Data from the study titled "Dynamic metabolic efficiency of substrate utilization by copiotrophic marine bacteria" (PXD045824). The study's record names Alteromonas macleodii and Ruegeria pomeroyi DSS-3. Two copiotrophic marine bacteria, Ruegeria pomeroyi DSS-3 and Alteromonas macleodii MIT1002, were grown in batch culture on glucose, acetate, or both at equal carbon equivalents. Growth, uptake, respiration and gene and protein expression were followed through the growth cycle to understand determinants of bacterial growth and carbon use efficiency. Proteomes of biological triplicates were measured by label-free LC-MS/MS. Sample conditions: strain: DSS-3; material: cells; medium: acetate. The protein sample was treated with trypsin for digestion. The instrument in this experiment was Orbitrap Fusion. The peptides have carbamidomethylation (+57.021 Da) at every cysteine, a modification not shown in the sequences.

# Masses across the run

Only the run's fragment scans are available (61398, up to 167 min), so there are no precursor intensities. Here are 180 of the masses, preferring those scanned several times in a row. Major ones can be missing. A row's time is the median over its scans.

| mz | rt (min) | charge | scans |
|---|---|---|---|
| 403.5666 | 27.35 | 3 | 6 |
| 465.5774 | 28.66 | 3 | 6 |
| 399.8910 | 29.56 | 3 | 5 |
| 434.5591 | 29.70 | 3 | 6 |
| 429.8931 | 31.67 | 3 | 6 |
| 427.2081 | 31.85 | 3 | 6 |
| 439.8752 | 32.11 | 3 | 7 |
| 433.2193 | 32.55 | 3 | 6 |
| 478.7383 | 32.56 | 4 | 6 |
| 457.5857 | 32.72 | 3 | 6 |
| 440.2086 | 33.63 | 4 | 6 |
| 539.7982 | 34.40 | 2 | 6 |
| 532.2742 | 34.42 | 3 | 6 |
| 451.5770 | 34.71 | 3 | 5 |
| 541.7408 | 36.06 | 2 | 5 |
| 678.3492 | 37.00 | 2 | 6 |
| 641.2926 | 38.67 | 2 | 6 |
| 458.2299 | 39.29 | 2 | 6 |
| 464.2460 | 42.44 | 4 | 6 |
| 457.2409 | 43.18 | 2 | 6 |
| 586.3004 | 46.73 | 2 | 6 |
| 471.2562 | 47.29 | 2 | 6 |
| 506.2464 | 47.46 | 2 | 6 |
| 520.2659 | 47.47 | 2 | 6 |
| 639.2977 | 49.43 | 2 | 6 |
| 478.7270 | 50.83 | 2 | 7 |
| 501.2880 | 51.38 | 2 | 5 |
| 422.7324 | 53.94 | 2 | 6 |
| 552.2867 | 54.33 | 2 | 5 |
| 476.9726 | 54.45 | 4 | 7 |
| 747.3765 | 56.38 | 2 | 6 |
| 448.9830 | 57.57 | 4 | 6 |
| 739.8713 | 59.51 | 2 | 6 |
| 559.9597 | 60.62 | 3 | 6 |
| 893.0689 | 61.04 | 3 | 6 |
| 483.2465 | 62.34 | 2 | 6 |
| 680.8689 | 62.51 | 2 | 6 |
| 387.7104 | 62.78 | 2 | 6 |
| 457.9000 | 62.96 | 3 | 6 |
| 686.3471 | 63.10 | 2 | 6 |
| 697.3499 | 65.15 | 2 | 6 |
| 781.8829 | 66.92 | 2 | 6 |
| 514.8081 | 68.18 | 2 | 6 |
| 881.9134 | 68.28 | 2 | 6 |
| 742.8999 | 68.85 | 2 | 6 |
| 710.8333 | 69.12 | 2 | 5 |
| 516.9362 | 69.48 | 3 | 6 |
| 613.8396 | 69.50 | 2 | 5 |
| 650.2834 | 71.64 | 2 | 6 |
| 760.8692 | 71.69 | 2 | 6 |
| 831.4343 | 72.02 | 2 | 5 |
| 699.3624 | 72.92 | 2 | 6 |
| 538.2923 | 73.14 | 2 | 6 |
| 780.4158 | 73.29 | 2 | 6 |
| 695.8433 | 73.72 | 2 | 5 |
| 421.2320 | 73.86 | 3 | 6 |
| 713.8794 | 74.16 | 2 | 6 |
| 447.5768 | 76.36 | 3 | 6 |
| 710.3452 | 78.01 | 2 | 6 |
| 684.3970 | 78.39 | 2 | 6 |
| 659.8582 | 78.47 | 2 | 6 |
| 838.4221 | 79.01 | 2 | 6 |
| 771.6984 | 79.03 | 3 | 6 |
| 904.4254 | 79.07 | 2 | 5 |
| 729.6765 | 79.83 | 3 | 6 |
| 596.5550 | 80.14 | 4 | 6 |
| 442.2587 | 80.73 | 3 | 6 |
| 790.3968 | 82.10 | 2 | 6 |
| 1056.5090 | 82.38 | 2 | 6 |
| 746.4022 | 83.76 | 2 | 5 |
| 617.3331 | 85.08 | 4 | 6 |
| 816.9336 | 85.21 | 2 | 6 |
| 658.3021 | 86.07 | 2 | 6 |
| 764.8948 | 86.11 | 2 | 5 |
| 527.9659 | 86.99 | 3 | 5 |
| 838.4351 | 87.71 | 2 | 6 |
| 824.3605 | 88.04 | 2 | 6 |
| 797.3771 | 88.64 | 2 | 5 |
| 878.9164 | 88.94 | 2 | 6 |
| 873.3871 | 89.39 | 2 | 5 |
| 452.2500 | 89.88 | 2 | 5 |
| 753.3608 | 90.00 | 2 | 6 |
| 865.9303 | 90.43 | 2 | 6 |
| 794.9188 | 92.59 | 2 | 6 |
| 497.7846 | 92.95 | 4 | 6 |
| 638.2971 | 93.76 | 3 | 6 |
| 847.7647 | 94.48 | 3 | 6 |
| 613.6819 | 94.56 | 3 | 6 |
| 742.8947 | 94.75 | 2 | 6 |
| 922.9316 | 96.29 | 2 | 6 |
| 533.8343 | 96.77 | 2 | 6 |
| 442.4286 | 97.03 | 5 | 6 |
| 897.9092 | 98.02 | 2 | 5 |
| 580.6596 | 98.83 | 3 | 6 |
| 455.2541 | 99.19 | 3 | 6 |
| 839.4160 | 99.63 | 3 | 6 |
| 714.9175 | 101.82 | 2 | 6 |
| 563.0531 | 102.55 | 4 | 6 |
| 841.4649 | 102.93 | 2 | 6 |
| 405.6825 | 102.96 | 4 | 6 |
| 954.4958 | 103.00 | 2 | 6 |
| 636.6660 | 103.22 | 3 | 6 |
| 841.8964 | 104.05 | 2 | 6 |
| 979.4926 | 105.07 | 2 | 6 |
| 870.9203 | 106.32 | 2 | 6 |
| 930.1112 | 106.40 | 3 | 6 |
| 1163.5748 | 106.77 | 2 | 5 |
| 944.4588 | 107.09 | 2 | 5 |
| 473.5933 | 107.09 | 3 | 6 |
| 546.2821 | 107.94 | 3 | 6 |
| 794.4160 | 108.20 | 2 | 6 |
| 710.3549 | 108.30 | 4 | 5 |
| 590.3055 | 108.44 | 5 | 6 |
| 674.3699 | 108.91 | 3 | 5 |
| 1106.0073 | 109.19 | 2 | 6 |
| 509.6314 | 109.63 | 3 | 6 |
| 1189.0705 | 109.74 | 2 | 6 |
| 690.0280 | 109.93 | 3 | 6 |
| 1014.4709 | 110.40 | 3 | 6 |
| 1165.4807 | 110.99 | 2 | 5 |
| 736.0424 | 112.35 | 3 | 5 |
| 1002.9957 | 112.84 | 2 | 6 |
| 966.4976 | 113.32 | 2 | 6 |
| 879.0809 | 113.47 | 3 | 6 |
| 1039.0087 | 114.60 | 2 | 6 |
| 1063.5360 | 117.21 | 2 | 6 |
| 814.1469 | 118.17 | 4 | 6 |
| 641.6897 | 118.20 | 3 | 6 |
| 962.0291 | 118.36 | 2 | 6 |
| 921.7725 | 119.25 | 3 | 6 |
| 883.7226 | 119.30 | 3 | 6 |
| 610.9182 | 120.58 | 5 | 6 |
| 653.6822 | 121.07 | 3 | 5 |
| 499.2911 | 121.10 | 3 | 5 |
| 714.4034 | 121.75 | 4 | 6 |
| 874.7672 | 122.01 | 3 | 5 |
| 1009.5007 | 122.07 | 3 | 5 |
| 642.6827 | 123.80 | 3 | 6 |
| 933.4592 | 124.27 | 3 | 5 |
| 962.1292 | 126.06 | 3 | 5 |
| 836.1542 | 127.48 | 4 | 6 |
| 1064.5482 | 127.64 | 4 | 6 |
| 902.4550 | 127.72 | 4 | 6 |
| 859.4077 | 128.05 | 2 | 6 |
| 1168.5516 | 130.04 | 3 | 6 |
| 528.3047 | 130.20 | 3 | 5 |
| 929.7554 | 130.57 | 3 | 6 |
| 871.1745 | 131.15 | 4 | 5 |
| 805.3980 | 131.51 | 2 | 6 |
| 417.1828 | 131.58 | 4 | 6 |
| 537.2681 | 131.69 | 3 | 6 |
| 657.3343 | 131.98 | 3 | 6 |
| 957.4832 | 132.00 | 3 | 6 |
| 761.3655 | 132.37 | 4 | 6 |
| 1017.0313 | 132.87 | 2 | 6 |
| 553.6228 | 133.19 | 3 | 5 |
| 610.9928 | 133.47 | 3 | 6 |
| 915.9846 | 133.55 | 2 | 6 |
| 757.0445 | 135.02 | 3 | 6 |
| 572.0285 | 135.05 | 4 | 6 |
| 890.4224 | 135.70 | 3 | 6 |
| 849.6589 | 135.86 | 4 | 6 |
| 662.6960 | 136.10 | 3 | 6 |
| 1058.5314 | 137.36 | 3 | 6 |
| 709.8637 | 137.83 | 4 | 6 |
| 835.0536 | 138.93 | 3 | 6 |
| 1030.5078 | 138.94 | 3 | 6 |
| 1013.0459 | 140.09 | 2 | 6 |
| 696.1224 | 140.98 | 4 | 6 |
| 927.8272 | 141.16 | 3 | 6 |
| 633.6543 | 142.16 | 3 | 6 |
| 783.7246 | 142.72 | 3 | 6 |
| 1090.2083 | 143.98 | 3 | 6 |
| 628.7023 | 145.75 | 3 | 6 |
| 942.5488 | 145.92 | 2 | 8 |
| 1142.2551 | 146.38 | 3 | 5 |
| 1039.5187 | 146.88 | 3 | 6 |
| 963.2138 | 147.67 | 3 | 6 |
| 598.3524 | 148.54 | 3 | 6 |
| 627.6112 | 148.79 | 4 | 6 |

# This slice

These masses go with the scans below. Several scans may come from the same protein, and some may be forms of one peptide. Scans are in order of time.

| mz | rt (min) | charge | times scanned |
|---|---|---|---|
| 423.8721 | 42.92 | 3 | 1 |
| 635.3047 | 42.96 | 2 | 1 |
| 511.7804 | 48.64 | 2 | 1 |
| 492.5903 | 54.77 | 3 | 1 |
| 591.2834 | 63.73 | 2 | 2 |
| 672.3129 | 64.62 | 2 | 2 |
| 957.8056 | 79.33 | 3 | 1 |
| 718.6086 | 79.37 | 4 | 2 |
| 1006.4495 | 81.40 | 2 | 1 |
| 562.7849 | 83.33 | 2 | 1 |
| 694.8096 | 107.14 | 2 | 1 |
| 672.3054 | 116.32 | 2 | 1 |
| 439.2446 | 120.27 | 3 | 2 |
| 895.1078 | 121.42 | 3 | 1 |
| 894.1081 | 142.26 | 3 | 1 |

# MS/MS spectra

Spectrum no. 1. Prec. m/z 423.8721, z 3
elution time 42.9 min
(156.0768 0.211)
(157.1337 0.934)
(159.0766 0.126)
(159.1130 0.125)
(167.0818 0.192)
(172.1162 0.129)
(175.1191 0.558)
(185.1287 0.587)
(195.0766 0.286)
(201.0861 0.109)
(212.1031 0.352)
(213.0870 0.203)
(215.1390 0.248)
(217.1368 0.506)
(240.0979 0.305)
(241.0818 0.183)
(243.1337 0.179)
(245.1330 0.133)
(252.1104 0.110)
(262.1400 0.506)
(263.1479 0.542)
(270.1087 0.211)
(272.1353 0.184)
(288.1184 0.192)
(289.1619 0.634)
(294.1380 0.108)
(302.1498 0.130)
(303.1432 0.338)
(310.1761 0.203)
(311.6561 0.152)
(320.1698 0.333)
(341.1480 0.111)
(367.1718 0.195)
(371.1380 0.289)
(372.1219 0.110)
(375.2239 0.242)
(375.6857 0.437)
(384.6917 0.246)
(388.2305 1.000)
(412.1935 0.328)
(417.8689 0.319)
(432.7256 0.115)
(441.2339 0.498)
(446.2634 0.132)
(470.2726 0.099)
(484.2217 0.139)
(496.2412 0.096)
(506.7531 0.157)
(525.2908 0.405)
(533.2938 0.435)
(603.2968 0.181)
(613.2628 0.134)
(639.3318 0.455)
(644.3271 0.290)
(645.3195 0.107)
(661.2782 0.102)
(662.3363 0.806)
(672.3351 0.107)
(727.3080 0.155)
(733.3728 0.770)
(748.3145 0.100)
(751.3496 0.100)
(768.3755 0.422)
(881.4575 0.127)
Fragment matches: 175.1191 y1, 215.1390 internal LE-CO, 217.1368 internal ML-CO, 240.0979 b2-H2O, 241.0818 b2-NH3, 243.1337 internal LE, 245.1330 internal ML, 252.1104 internal NH, 263.1479 y4++, 272.1353 y2-NH3, 289.1619 y2, 311.6561 y5-NH3++, 320.1698 y5++, 371.1380 b3-H2O, 372.1219 b3-NH3, 375.6857 y6-H2O++, 384.6917 y6++, 388.2305 y3, 417.8689 precursor-H2O+++, 441.2339 y7++, 484.2217 b4-H2O, 506.7531 y8++, 525.2908 y4, 613.2628 b5-H2O, 639.3318 y5, 727.3080 b6-H2O, 751.3496 y6-NH3, 768.3755 y6, 881.4575 y7
Peptide candidates:
1. QEMLENHVNR: almost certain
Probably co-isolated: LAESALDK, 2+, precursor 423.73. Ions: 185.1287 b2, 262.1400 y2, 375.2239 y3, 446.2634 y4, 533.2938 y5, 662.3363 y6, 733.3728 y7

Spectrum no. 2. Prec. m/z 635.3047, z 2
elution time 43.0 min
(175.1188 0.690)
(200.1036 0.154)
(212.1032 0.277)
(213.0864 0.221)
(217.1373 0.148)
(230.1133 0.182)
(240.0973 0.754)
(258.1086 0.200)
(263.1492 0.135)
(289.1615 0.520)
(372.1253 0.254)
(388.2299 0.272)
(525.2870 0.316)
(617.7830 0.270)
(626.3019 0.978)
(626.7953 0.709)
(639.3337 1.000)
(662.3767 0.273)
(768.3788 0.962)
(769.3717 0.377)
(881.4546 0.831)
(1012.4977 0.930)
The same neutral mass as scan 1, in a different charge state and at about the same time. Recurring here: that scan's y1, y2, y3, y4, y5, y6 and y7.
Fragment matches: 175.1188 y1, 230.1133 a2, 240.0973 b2-H2O, 258.1086 b2, 289.1615 y2, 372.1253 b3-NH3, 388.2299 y3, 525.2870 y4, 626.3019 precursor-H2O++, 626.7953 precursor-NH3++, 639.3337 y5, 768.3788 y6, 881.4546 y7, 1012.4977 y8
Peptide candidates:
1. QEMLENHVNR: almost certain

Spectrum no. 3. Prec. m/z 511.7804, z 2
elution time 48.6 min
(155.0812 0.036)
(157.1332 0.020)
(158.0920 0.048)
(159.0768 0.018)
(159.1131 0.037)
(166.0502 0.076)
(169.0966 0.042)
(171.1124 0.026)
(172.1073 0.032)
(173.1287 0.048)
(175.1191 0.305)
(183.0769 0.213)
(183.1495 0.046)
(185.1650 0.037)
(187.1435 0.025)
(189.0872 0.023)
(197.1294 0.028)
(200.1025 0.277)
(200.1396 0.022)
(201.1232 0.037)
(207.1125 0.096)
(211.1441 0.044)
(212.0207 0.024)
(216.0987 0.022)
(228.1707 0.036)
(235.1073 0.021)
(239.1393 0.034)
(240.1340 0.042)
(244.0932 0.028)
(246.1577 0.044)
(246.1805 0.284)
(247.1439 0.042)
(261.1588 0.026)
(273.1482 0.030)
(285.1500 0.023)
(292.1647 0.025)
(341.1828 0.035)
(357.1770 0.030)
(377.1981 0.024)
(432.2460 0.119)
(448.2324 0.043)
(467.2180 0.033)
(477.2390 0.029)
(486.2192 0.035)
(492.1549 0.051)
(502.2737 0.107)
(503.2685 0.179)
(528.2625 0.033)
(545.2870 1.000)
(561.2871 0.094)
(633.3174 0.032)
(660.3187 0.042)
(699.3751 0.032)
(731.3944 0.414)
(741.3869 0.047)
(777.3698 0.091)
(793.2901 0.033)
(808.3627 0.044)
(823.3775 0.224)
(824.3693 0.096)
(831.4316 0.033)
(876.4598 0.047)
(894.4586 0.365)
Fragment matches: 228.1707 y2-H2O, 246.1805 y2, 292.1647 b2, 357.1770 internal GLEG, 432.2460 y4, 503.2685 precursor-NH3++, 561.2871 y5, 731.3944 y7, 777.3698 b7, 876.4598 b8, 894.4586 y8
Peptide candidates:
1. KYGLEGEVK: almost certain
Probably co-isolated: AQYDPAMAR, 2+, precursor 511.74. Ions: 175.1191 y1, 200.1025 b2, 246.1577 y2, 377.1981 y3, 448.2324 y4, 545.2870 y5, 823.3775 y7

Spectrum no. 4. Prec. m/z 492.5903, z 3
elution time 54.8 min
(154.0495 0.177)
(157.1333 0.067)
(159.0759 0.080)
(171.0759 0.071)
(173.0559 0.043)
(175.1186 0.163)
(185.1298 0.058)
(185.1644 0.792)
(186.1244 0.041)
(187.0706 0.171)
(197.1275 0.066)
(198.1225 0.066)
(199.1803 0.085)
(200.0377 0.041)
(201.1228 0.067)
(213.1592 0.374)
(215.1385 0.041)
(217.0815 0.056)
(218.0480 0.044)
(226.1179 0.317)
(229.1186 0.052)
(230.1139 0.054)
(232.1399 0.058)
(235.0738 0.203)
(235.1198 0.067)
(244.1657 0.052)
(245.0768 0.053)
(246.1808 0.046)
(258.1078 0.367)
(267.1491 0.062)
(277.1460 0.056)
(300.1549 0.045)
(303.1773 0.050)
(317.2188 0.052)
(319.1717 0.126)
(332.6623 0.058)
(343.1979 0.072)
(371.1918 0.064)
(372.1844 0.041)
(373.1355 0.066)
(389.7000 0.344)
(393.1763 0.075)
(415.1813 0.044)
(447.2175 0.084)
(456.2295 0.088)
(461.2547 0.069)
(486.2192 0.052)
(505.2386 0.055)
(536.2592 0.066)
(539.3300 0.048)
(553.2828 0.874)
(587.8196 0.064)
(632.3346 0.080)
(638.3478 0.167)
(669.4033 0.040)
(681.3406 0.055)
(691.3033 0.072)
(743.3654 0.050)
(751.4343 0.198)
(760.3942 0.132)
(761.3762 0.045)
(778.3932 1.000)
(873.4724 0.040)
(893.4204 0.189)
Fragment matches: 157.1333 internal LA-CO, 159.0759 internal GE-CO, 175.1186 y1, 185.1298 internal LA, 185.1644 a2, 187.0706 internal GE, 198.1225 internal PQ-CO, 201.1228 internal ID-CO, 213.1592 b2, 226.1179 internal PQ, 229.1186 internal ID, 232.1399 y2, 235.1198 internal PH, 258.1078 internal AGE, 277.1460 y5++, 300.1549 internal GEI, 319.1717 y3, 332.6623 y6-NH3++, 371.1918 internal LAGE, 389.7000 y7++, 415.1813 internal GEID, 447.2175 y8++, 456.2295 y4, 536.2592 y5-NH3, 553.2828 y5, 681.3406 y6, 778.3932 y7, 893.4204 y8
Peptide candidates:
1. VLAGEIDPQPHSGR: almost certain

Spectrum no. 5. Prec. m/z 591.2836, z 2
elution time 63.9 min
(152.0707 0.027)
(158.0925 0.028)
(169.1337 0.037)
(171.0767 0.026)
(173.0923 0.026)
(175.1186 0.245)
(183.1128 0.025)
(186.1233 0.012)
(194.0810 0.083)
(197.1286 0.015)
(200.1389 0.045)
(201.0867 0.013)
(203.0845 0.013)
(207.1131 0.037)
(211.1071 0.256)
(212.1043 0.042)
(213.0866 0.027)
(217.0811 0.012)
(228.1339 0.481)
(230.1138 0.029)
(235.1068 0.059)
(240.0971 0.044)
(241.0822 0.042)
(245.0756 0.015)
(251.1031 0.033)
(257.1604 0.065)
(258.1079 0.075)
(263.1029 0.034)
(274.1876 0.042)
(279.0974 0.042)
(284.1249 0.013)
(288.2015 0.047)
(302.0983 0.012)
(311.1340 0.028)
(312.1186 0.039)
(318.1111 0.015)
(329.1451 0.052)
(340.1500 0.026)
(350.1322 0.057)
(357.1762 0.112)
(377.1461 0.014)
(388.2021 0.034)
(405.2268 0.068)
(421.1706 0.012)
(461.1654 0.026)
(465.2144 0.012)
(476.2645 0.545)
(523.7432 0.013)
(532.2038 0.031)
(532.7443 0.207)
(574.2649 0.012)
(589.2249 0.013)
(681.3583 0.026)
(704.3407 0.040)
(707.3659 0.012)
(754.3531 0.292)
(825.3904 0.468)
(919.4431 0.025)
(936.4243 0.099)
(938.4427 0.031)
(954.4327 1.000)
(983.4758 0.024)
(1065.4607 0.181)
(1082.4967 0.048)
Fragment matches: 158.0925 y1-NH3, 173.0923 internal EA-CO, 175.1186 y1, 200.1389 a2, 201.0867 internal EA, 203.0845 internal AM, 207.1131 internal AY-CO, 211.1071 b2-NH3, 228.1339 b2, 230.1138 internal QE-CO, 235.1068 internal AY, 240.0971 internal QE-H2O, 251.1031 internal YD-CO, 257.1604 y2-NH3, 258.1079 internal QE, 274.1876 y2, 279.0974 internal YD, 311.1340 internal QEA-H2O, 318.1111 internal DAM, 329.1451 internal QEA, 340.1500 b3-NH3, 350.1322 internal AYD, 357.1762 b3, 388.2021 y3-NH3, 405.2268 y3, 421.1706 internal AYDA, 476.2645 y4, 532.7443 y9-H2O++, 574.2649 y5-NH3, 754.3531 y6, 825.3904 y7, 936.4243 y8-H2O, 954.4327 y8, 1065.4607 y9-NH3, 1082.4967 y9
Peptide candidates:
1. VQEAYDAMVR: almost certain

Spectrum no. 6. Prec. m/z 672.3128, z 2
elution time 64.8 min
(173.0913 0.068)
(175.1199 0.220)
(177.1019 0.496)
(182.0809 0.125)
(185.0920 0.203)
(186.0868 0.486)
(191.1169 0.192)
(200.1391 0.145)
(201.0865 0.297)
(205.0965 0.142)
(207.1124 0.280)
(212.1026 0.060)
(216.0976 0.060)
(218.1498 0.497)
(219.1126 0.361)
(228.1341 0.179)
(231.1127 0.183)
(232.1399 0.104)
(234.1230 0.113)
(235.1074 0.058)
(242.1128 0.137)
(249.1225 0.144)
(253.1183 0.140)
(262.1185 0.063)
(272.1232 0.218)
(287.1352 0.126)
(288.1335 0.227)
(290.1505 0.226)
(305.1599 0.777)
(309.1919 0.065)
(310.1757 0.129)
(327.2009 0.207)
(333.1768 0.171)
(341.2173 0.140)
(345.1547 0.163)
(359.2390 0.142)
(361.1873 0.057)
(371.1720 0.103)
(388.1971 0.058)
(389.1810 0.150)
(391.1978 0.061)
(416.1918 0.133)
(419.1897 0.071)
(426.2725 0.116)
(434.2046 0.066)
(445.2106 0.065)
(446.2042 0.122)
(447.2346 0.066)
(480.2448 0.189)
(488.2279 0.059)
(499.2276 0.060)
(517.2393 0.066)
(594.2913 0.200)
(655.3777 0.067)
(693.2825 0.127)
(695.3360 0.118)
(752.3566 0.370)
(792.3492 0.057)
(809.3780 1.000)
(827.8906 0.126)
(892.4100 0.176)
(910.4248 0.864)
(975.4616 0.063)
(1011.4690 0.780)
Fragment matches: 177.1019 internal GF-CO, 186.0868 b3, 200.1391 y2-H2O, 205.0965 internal GF, 216.0976 internal TN, 218.1498 y2, 231.1127 internal FT-H2O, 234.1230 internal NF-CO, 249.1225 internal FT, 262.1185 internal NF, 333.1768 y3, 416.1918 b5-H2O, 434.2046 b5, 480.2448 y4, 517.2393 b6-H2O, 594.2913 y5, 695.3360 y6, 752.3566 y7, 792.3492 y8-NH3, 809.3780 y8, 892.4100 y9-H2O, 910.4248 y9
Peptide candidates:
1. AGGFTTGGTNFDAK: almost certain

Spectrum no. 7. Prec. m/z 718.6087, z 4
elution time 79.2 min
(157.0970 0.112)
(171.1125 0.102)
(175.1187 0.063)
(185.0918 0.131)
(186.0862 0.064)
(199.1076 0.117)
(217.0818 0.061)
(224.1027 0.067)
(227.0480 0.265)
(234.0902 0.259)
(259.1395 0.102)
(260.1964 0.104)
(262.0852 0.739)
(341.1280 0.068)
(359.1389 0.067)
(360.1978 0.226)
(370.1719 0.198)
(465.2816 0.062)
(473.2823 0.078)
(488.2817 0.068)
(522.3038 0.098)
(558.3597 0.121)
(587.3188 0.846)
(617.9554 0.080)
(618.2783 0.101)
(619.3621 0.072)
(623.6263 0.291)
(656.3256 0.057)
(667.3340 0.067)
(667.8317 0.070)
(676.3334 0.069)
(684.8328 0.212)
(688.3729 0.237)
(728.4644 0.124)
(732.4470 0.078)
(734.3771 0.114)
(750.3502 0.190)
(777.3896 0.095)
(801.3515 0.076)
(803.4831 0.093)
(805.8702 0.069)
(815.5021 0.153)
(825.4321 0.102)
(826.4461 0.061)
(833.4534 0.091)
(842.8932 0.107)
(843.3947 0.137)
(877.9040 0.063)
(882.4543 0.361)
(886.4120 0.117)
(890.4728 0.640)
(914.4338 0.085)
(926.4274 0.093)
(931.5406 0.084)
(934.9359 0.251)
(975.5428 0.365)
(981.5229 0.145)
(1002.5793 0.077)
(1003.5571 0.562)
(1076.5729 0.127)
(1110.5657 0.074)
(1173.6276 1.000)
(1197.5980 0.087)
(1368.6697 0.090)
Fragment matches: 157.0970 internal VG, 171.1125 internal GL, 175.1187 y1, 185.0918 internal PS, 186.0862 internal GQ, 217.0818 internal SE, 360.1978 y4, 370.1719 internal PSGQ, 465.2816 b4, 473.2823 y5, 522.3038 b5, 619.3621 b6, 623.6263 y19+++, 656.3256 y13++, 684.8328 y14++, 688.3729 y7, 734.3771 b7, 750.3502 y15++, 805.8702 y16-NH3++, 825.4321 y8, 833.4534 b8, 842.8932 y17++, 843.3947 y17++ isotope, 877.9040 y18-NH3++, 882.4543 y9, 886.4120 y18++, 890.4728 b9, 926.4274 y19-NH3++, 934.9359 y19++, 981.5229 y10, 1003.5571 b10, 1110.5657 y11, 1197.5980 y12, 1368.6697 y14
Peptide candidates:
1. LITHGPDVGLPSGQMGNSEVGHTNIGAGR: almost certain
Probably co-isolated: TCPTCSGLGQIIK, 2+, precursor 717.85. Ions: 260.1964 y2, 262.0852 b2, 359.1389 b3, 558.3597 y5, 728.4644 y7, 815.5021 y8, 1076.5729 y10, 1173.6276 y11

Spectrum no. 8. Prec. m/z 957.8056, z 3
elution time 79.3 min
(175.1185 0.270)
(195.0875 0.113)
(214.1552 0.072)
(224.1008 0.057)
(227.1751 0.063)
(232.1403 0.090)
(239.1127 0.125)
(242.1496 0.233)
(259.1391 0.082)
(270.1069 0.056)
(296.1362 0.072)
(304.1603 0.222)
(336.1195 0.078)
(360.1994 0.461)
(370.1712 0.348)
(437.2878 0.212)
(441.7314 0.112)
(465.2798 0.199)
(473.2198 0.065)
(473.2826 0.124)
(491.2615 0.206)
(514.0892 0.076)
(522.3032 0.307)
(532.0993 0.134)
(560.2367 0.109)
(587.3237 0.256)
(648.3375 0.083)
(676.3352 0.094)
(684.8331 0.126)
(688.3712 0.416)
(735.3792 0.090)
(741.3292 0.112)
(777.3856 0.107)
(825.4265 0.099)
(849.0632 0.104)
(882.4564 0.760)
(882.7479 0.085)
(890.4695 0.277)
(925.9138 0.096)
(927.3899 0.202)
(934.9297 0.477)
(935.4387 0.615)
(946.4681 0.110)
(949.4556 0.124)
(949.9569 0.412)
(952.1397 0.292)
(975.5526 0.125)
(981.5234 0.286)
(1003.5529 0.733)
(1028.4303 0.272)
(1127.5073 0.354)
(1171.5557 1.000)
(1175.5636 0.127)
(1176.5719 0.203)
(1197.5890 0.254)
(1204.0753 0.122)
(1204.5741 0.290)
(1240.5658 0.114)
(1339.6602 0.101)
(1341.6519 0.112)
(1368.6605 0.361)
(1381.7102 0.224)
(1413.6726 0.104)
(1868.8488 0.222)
Same neutral mass as scan 7, in a different charge state and at about the same time. Recurring here: scan 7's y7, y8, y9, y10, y12, y14, y14++ and y19++.
Fragment matches: 175.1185 y1, 195.0875 internal HG, 227.1751 b2, 232.1403 y2, 239.1127 internal TH, 242.1496 internal IGA, 270.1069 internal GPD, 296.1362 internal THG, 360.1994 y4, 370.1712 internal PSGQ, 437.2878 a4, 441.7314 y9++, 465.2798 b4, 473.2826 y5, 491.2615 y10++, 522.3032 b5, 587.3237 y6, 684.8331 y14++, 688.3712 y7, 825.4265 y8, 882.4564 y9, 890.4695 b9, 934.9297 y19++, 935.4387 y19++ isotope, 952.1397 precursor-NH3+++, 981.5234 y10, 1003.5529 b10, 1175.5636 y24++, 1197.5890 y12, 1204.0753 y25++, 1204.5741 y25++ isotope, 1368.6605 y14, 1868.8488 y19
Peptide candidates:
1. LITHGPDVGLPSGQMGNSEVGHTNIGAGR: almost certain

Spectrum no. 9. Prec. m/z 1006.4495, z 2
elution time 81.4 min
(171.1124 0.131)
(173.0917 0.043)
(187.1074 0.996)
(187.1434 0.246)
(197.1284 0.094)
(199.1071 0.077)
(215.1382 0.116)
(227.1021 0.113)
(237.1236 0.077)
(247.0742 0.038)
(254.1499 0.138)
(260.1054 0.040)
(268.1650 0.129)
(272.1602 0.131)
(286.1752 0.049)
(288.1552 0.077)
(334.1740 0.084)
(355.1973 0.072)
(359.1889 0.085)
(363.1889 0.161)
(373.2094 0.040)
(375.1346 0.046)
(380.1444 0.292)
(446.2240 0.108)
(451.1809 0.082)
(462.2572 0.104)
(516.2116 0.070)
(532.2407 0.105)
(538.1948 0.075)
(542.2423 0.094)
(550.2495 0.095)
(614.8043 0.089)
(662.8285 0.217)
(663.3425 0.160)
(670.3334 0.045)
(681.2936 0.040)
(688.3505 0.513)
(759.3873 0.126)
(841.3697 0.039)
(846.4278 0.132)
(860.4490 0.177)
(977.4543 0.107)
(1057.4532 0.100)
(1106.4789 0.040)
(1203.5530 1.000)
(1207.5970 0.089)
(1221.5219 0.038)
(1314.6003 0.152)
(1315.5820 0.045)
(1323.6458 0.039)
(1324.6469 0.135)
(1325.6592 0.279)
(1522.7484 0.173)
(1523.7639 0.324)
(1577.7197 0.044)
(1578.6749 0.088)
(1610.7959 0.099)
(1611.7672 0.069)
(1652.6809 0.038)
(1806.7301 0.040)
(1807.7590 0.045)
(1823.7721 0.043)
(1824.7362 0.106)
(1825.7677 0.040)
Fragment matches: 171.1124 b2, 254.1499 b3-H2O, 272.1602 b3, 363.1889 y3, 375.1346 internal DMQ, 380.1444 internal TYD, 451.1809 internal ATYD, 462.2572 y4, 516.2116 internal PEMSA, 532.2407 b5-H2O, 538.1948 internal YDMQ, 542.2423 internal PEVTD, 550.2495 b5, 670.3334 y6-H2O, 681.2936 b6, 688.3505 y6, 759.3873 y7, 846.4278 y8, 977.4543 y9, 1203.5530 y11, 1314.6003 y12-NH3, 1823.7721 y16-H2O
Peptide candidates:
1. VATYDMQPEMSAPEVTDK: almost certain

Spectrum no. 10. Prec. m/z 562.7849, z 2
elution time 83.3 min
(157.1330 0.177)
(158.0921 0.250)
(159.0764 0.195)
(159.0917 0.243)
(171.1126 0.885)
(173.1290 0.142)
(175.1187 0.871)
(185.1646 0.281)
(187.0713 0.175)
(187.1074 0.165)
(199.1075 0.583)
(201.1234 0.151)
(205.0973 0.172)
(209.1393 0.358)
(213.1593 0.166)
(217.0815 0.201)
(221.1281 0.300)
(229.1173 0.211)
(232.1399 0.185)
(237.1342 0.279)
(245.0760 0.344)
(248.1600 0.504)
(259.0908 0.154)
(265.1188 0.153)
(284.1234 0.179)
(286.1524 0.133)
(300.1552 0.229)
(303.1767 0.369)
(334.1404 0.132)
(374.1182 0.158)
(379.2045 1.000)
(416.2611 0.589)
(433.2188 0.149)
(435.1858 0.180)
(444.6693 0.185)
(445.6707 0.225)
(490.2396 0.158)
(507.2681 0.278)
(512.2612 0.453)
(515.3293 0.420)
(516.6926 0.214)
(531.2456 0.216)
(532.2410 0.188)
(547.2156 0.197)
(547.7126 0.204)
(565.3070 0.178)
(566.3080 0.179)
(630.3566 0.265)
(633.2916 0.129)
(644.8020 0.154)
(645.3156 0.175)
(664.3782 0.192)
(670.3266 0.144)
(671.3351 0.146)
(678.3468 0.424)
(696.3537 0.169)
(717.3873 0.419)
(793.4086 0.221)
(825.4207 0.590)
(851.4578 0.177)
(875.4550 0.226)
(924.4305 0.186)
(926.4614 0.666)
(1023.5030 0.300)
Fragment matches: 171.1126 a2, 199.1075 b2, 248.1600 y2, 300.1552 b3, 334.1404 internal FDA, 379.2045 y3, 435.1858 internal TFDA, 512.2612 y9++, 532.2410 internal PTFDA, 633.2916 b6, 678.3468 y6, 825.4207 y7, 926.4614 y8, 1023.5030 y9
Peptide candidates:
1. TPTFDAIMTK: almost certain

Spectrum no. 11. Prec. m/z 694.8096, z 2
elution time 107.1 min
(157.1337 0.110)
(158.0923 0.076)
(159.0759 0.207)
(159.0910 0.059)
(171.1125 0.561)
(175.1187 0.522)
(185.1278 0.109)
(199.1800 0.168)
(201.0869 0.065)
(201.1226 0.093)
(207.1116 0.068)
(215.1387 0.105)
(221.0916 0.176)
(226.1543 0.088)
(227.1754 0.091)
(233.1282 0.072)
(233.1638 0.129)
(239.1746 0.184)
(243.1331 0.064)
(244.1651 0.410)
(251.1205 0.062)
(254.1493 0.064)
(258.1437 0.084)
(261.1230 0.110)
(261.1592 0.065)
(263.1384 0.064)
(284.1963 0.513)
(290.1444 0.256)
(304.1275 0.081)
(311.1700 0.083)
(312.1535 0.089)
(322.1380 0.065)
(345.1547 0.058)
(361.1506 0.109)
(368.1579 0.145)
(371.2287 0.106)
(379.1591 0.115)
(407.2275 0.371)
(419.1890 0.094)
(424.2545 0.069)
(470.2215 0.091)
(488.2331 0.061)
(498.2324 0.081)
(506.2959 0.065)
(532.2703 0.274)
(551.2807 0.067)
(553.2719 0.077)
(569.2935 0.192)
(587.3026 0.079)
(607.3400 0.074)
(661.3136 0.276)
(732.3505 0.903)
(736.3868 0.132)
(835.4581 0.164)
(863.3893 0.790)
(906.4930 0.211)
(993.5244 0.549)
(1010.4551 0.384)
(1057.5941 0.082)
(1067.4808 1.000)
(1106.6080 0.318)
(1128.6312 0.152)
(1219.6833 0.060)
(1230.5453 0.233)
Fragment matches: 158.0923 y1-NH3, 159.0759 b2, 175.1187 y1, 201.0869 internal AE, 215.1387 internal EL-CO, 221.0916 internal YG, 243.1331 internal EL, 290.1444 y2, 304.1275 b3-H2O, 322.1380 b3, 361.1506 b4-H2O, 368.1579 internal YGF, 379.1591 b4, 419.1890 y3, 532.2703 y4, 661.3136 y5, 732.3505 y6, 863.3893 y7, 1010.4551 y8, 1067.4808 y9, 1230.5453 y10
Peptide candidates:
1. SAYGFMAELEDR: almost certain
Probably co-isolated: VAILSAVETVYPK, 2+, precursor 695.40. Ions: 171.1125 b2, 244.1651 y2, 284.1963 b3, 407.2275 y3, 506.2959 y4, 607.3400 y5, 736.3868 y6, 835.4581 y7, 906.4930 y8, 993.5244 y9, 1106.6080 y10, 1219.6833 y11

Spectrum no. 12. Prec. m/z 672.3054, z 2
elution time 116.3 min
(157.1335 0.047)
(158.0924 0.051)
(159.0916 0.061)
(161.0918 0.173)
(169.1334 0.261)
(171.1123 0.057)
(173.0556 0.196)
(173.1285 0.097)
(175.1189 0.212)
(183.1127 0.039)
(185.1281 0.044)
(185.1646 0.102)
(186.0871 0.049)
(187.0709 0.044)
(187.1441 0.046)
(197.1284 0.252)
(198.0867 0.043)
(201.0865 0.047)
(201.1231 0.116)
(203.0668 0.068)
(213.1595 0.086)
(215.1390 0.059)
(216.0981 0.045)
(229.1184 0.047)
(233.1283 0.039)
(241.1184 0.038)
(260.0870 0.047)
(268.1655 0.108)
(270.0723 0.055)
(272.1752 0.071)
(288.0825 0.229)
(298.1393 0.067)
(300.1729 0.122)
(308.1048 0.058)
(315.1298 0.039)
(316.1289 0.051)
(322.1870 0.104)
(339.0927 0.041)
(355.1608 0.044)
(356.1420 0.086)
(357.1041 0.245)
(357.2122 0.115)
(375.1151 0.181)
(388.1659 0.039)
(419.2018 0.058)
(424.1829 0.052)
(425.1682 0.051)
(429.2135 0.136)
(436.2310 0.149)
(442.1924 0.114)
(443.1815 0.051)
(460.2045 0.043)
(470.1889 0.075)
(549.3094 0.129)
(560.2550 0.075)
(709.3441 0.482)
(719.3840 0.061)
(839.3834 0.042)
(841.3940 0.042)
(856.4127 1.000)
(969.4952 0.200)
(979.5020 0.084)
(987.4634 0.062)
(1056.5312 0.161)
Fragment matches: 158.0924 y1-NH3, 173.0556 b2, 173.1285 internal SL-CO, 175.1189 y1, 183.1127 internal SL-H2O, 201.1231 internal SL, 203.0668 internal DS, 260.0870 a3, 270.0723 b3-H2O, 288.0825 b3, 308.1048 internal FC, 322.1870 y2, 357.1041 b4-H2O, 375.1151 b4, 388.1659 internal CLN, 419.2018 y3-NH3, 436.2310 y3, 470.1889 b5-H2O, 549.3094 y4, 709.3441 y5, 839.3834 y6-NH3, 856.4127 y6, 969.4952 y7, 1056.5312 y8
Peptide candidates:
1. DGDSLFCLNFR: almost certain

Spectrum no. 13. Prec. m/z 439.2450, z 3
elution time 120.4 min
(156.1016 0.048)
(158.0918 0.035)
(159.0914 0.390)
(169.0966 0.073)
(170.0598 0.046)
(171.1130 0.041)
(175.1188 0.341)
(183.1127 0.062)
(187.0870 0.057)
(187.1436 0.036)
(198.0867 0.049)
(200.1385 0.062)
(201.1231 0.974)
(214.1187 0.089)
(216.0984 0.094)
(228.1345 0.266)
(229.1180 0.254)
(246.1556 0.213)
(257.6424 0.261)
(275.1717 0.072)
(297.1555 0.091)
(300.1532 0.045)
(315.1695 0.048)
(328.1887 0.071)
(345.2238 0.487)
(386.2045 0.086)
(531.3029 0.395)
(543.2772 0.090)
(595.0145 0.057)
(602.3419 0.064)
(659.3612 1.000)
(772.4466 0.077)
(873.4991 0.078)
Fragment matches: 158.0918 y1-NH3, 159.0914 immonium W, 171.1130 internal LG, 175.1188 y1, 198.0867 internal NT-H2O, 201.1231 a2, 214.1187 internal VN, 216.0984 internal NT, 229.1180 b2, 246.1556 y2, 257.6424 y4-NH3++, 328.1887 b3, 345.2238 y3, 386.2045 internal NTLG, 531.3029 y4, 543.2772 b5, 602.3419 y5, 659.3612 y6, 772.4466 y7, 873.4991 y8
Peptide candidates:
1. DIVNTLGAWVAR isolated at M+1: almost certain

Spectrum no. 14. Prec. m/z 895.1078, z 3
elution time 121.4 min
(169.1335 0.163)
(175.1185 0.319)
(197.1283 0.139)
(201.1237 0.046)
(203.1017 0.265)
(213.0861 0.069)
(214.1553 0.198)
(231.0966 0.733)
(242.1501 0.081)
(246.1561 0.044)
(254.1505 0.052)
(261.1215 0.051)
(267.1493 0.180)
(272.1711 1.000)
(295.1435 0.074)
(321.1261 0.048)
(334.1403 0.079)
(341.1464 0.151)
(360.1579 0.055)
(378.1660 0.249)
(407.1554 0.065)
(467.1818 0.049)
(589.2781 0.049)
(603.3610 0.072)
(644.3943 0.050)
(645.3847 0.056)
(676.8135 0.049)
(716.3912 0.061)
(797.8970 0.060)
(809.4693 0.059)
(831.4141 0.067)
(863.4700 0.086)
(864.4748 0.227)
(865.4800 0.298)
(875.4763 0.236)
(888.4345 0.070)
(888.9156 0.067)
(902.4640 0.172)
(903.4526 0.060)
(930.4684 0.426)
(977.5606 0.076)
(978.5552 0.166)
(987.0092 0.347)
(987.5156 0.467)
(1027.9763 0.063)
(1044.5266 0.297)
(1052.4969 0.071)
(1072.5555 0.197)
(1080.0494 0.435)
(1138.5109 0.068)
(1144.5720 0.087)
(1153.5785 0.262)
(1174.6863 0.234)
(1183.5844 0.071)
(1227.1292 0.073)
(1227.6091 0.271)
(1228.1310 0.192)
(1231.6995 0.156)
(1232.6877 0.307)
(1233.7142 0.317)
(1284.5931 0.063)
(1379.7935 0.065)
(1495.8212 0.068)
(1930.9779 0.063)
Fragment matches: 175.1185 y1, 203.1017 a2, 213.0861 b2-H2O, 231.0966 b2, 334.1403 internal FAD, 360.1579 b3-H2O, 378.1660 b3, 603.3610 y5, 875.4763 y8, 930.4684 y17++, 987.0092 y18++, 987.5156 y18++ isotope, 1044.5266 y19++, 1080.0494 y20++, 1144.5720 y11, 1153.5785 y21++, 1227.1292 y22++
Peptide candidates:
1. TEFFADIAPVRYEGPDSANPLAFR: highly likely

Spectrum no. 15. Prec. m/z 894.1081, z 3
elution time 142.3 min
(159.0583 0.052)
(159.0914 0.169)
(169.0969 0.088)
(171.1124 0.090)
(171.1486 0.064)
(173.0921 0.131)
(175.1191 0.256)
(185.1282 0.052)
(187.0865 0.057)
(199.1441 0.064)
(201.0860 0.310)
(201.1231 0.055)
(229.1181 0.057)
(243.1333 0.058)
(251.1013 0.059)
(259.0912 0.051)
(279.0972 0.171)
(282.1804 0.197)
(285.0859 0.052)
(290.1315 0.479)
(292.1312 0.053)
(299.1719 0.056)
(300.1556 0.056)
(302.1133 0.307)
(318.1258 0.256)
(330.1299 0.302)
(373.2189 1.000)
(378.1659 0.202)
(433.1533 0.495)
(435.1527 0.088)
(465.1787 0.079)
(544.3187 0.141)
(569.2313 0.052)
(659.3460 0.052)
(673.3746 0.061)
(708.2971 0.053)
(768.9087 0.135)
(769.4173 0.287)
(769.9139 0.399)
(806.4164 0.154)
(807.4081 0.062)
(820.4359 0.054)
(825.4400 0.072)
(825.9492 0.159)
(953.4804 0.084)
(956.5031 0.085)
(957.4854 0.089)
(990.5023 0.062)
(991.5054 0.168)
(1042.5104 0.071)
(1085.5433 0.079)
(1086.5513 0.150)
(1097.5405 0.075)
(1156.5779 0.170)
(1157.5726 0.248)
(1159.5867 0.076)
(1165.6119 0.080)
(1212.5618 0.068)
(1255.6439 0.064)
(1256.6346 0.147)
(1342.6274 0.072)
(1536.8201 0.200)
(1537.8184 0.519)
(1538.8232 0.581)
Fragment matches: 171.1486 a2, 175.1191 y1, 199.1441 b2, 544.3187 y5, 659.3460 y6, 806.4164 y7, 953.4804 y8, 1042.5104 b10, 1097.5405 y10, 1212.5618 y11
Peptide candidates:
1. VVAMDLGQIDLAIEDGSFFDNAALR: highly likely

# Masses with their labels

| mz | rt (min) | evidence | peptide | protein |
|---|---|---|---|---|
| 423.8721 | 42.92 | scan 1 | QEMLENHVNR | xylA |
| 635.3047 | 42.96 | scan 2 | QEMLENHVNR | xylA |
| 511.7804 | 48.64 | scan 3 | KYGLEGEVK | xylA |
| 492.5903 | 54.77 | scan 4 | VLAGEIDPQPHSGR | xylA |
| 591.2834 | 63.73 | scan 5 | VQEAYDAMVR | gpmI |
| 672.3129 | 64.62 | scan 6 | AGGFTTGGTNFDAK | xylA |
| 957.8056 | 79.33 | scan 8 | LITHGPDVGLPSGQMGNSEVGHTNIGAGR | gpmI |
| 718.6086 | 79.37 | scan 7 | LITHGPDVGLPSGQMGNSEVGHTNIGAGR | gpmI |
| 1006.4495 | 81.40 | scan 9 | VATYDMQPEMSAPEVTDK | gpmI |
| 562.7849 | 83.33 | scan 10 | TPTFDAIMTK | gpmI |
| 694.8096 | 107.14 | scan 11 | SAYGFMAELEDR | gpmI |
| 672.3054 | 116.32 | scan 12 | DGDSLFCLNFR | gpmI |
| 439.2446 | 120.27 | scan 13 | DIVNTLGAWVAR isolated at M+1 | gpmI |
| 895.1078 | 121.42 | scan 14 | TEFFADIAPVRYEGPDSANPLAFR | xylA |
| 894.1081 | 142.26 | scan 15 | VVAMDLGQIDLAIEDGSFFDNAALR | gpmI |

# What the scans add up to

- Scans 1, 2, 3, 4, 6 and 14: 5 peptides of Xylose isomerase (xylA, Q5LV46). These scans cover residues 2-25, 255-263, 327-340 and 409-432 of its 434 residues.
- Scans 5, 7, 8, 9, 10, 11, 12, 13 and 15: 8 peptides of 2,3-bisphosphoglycerate-independent phosphoglycerate mutase (gpmI, Q5LLW1). These scans cover residues 31-40, 46-99, 159-170, 196-205, 244-254, 306-317 and 359-376 of its 505 residues.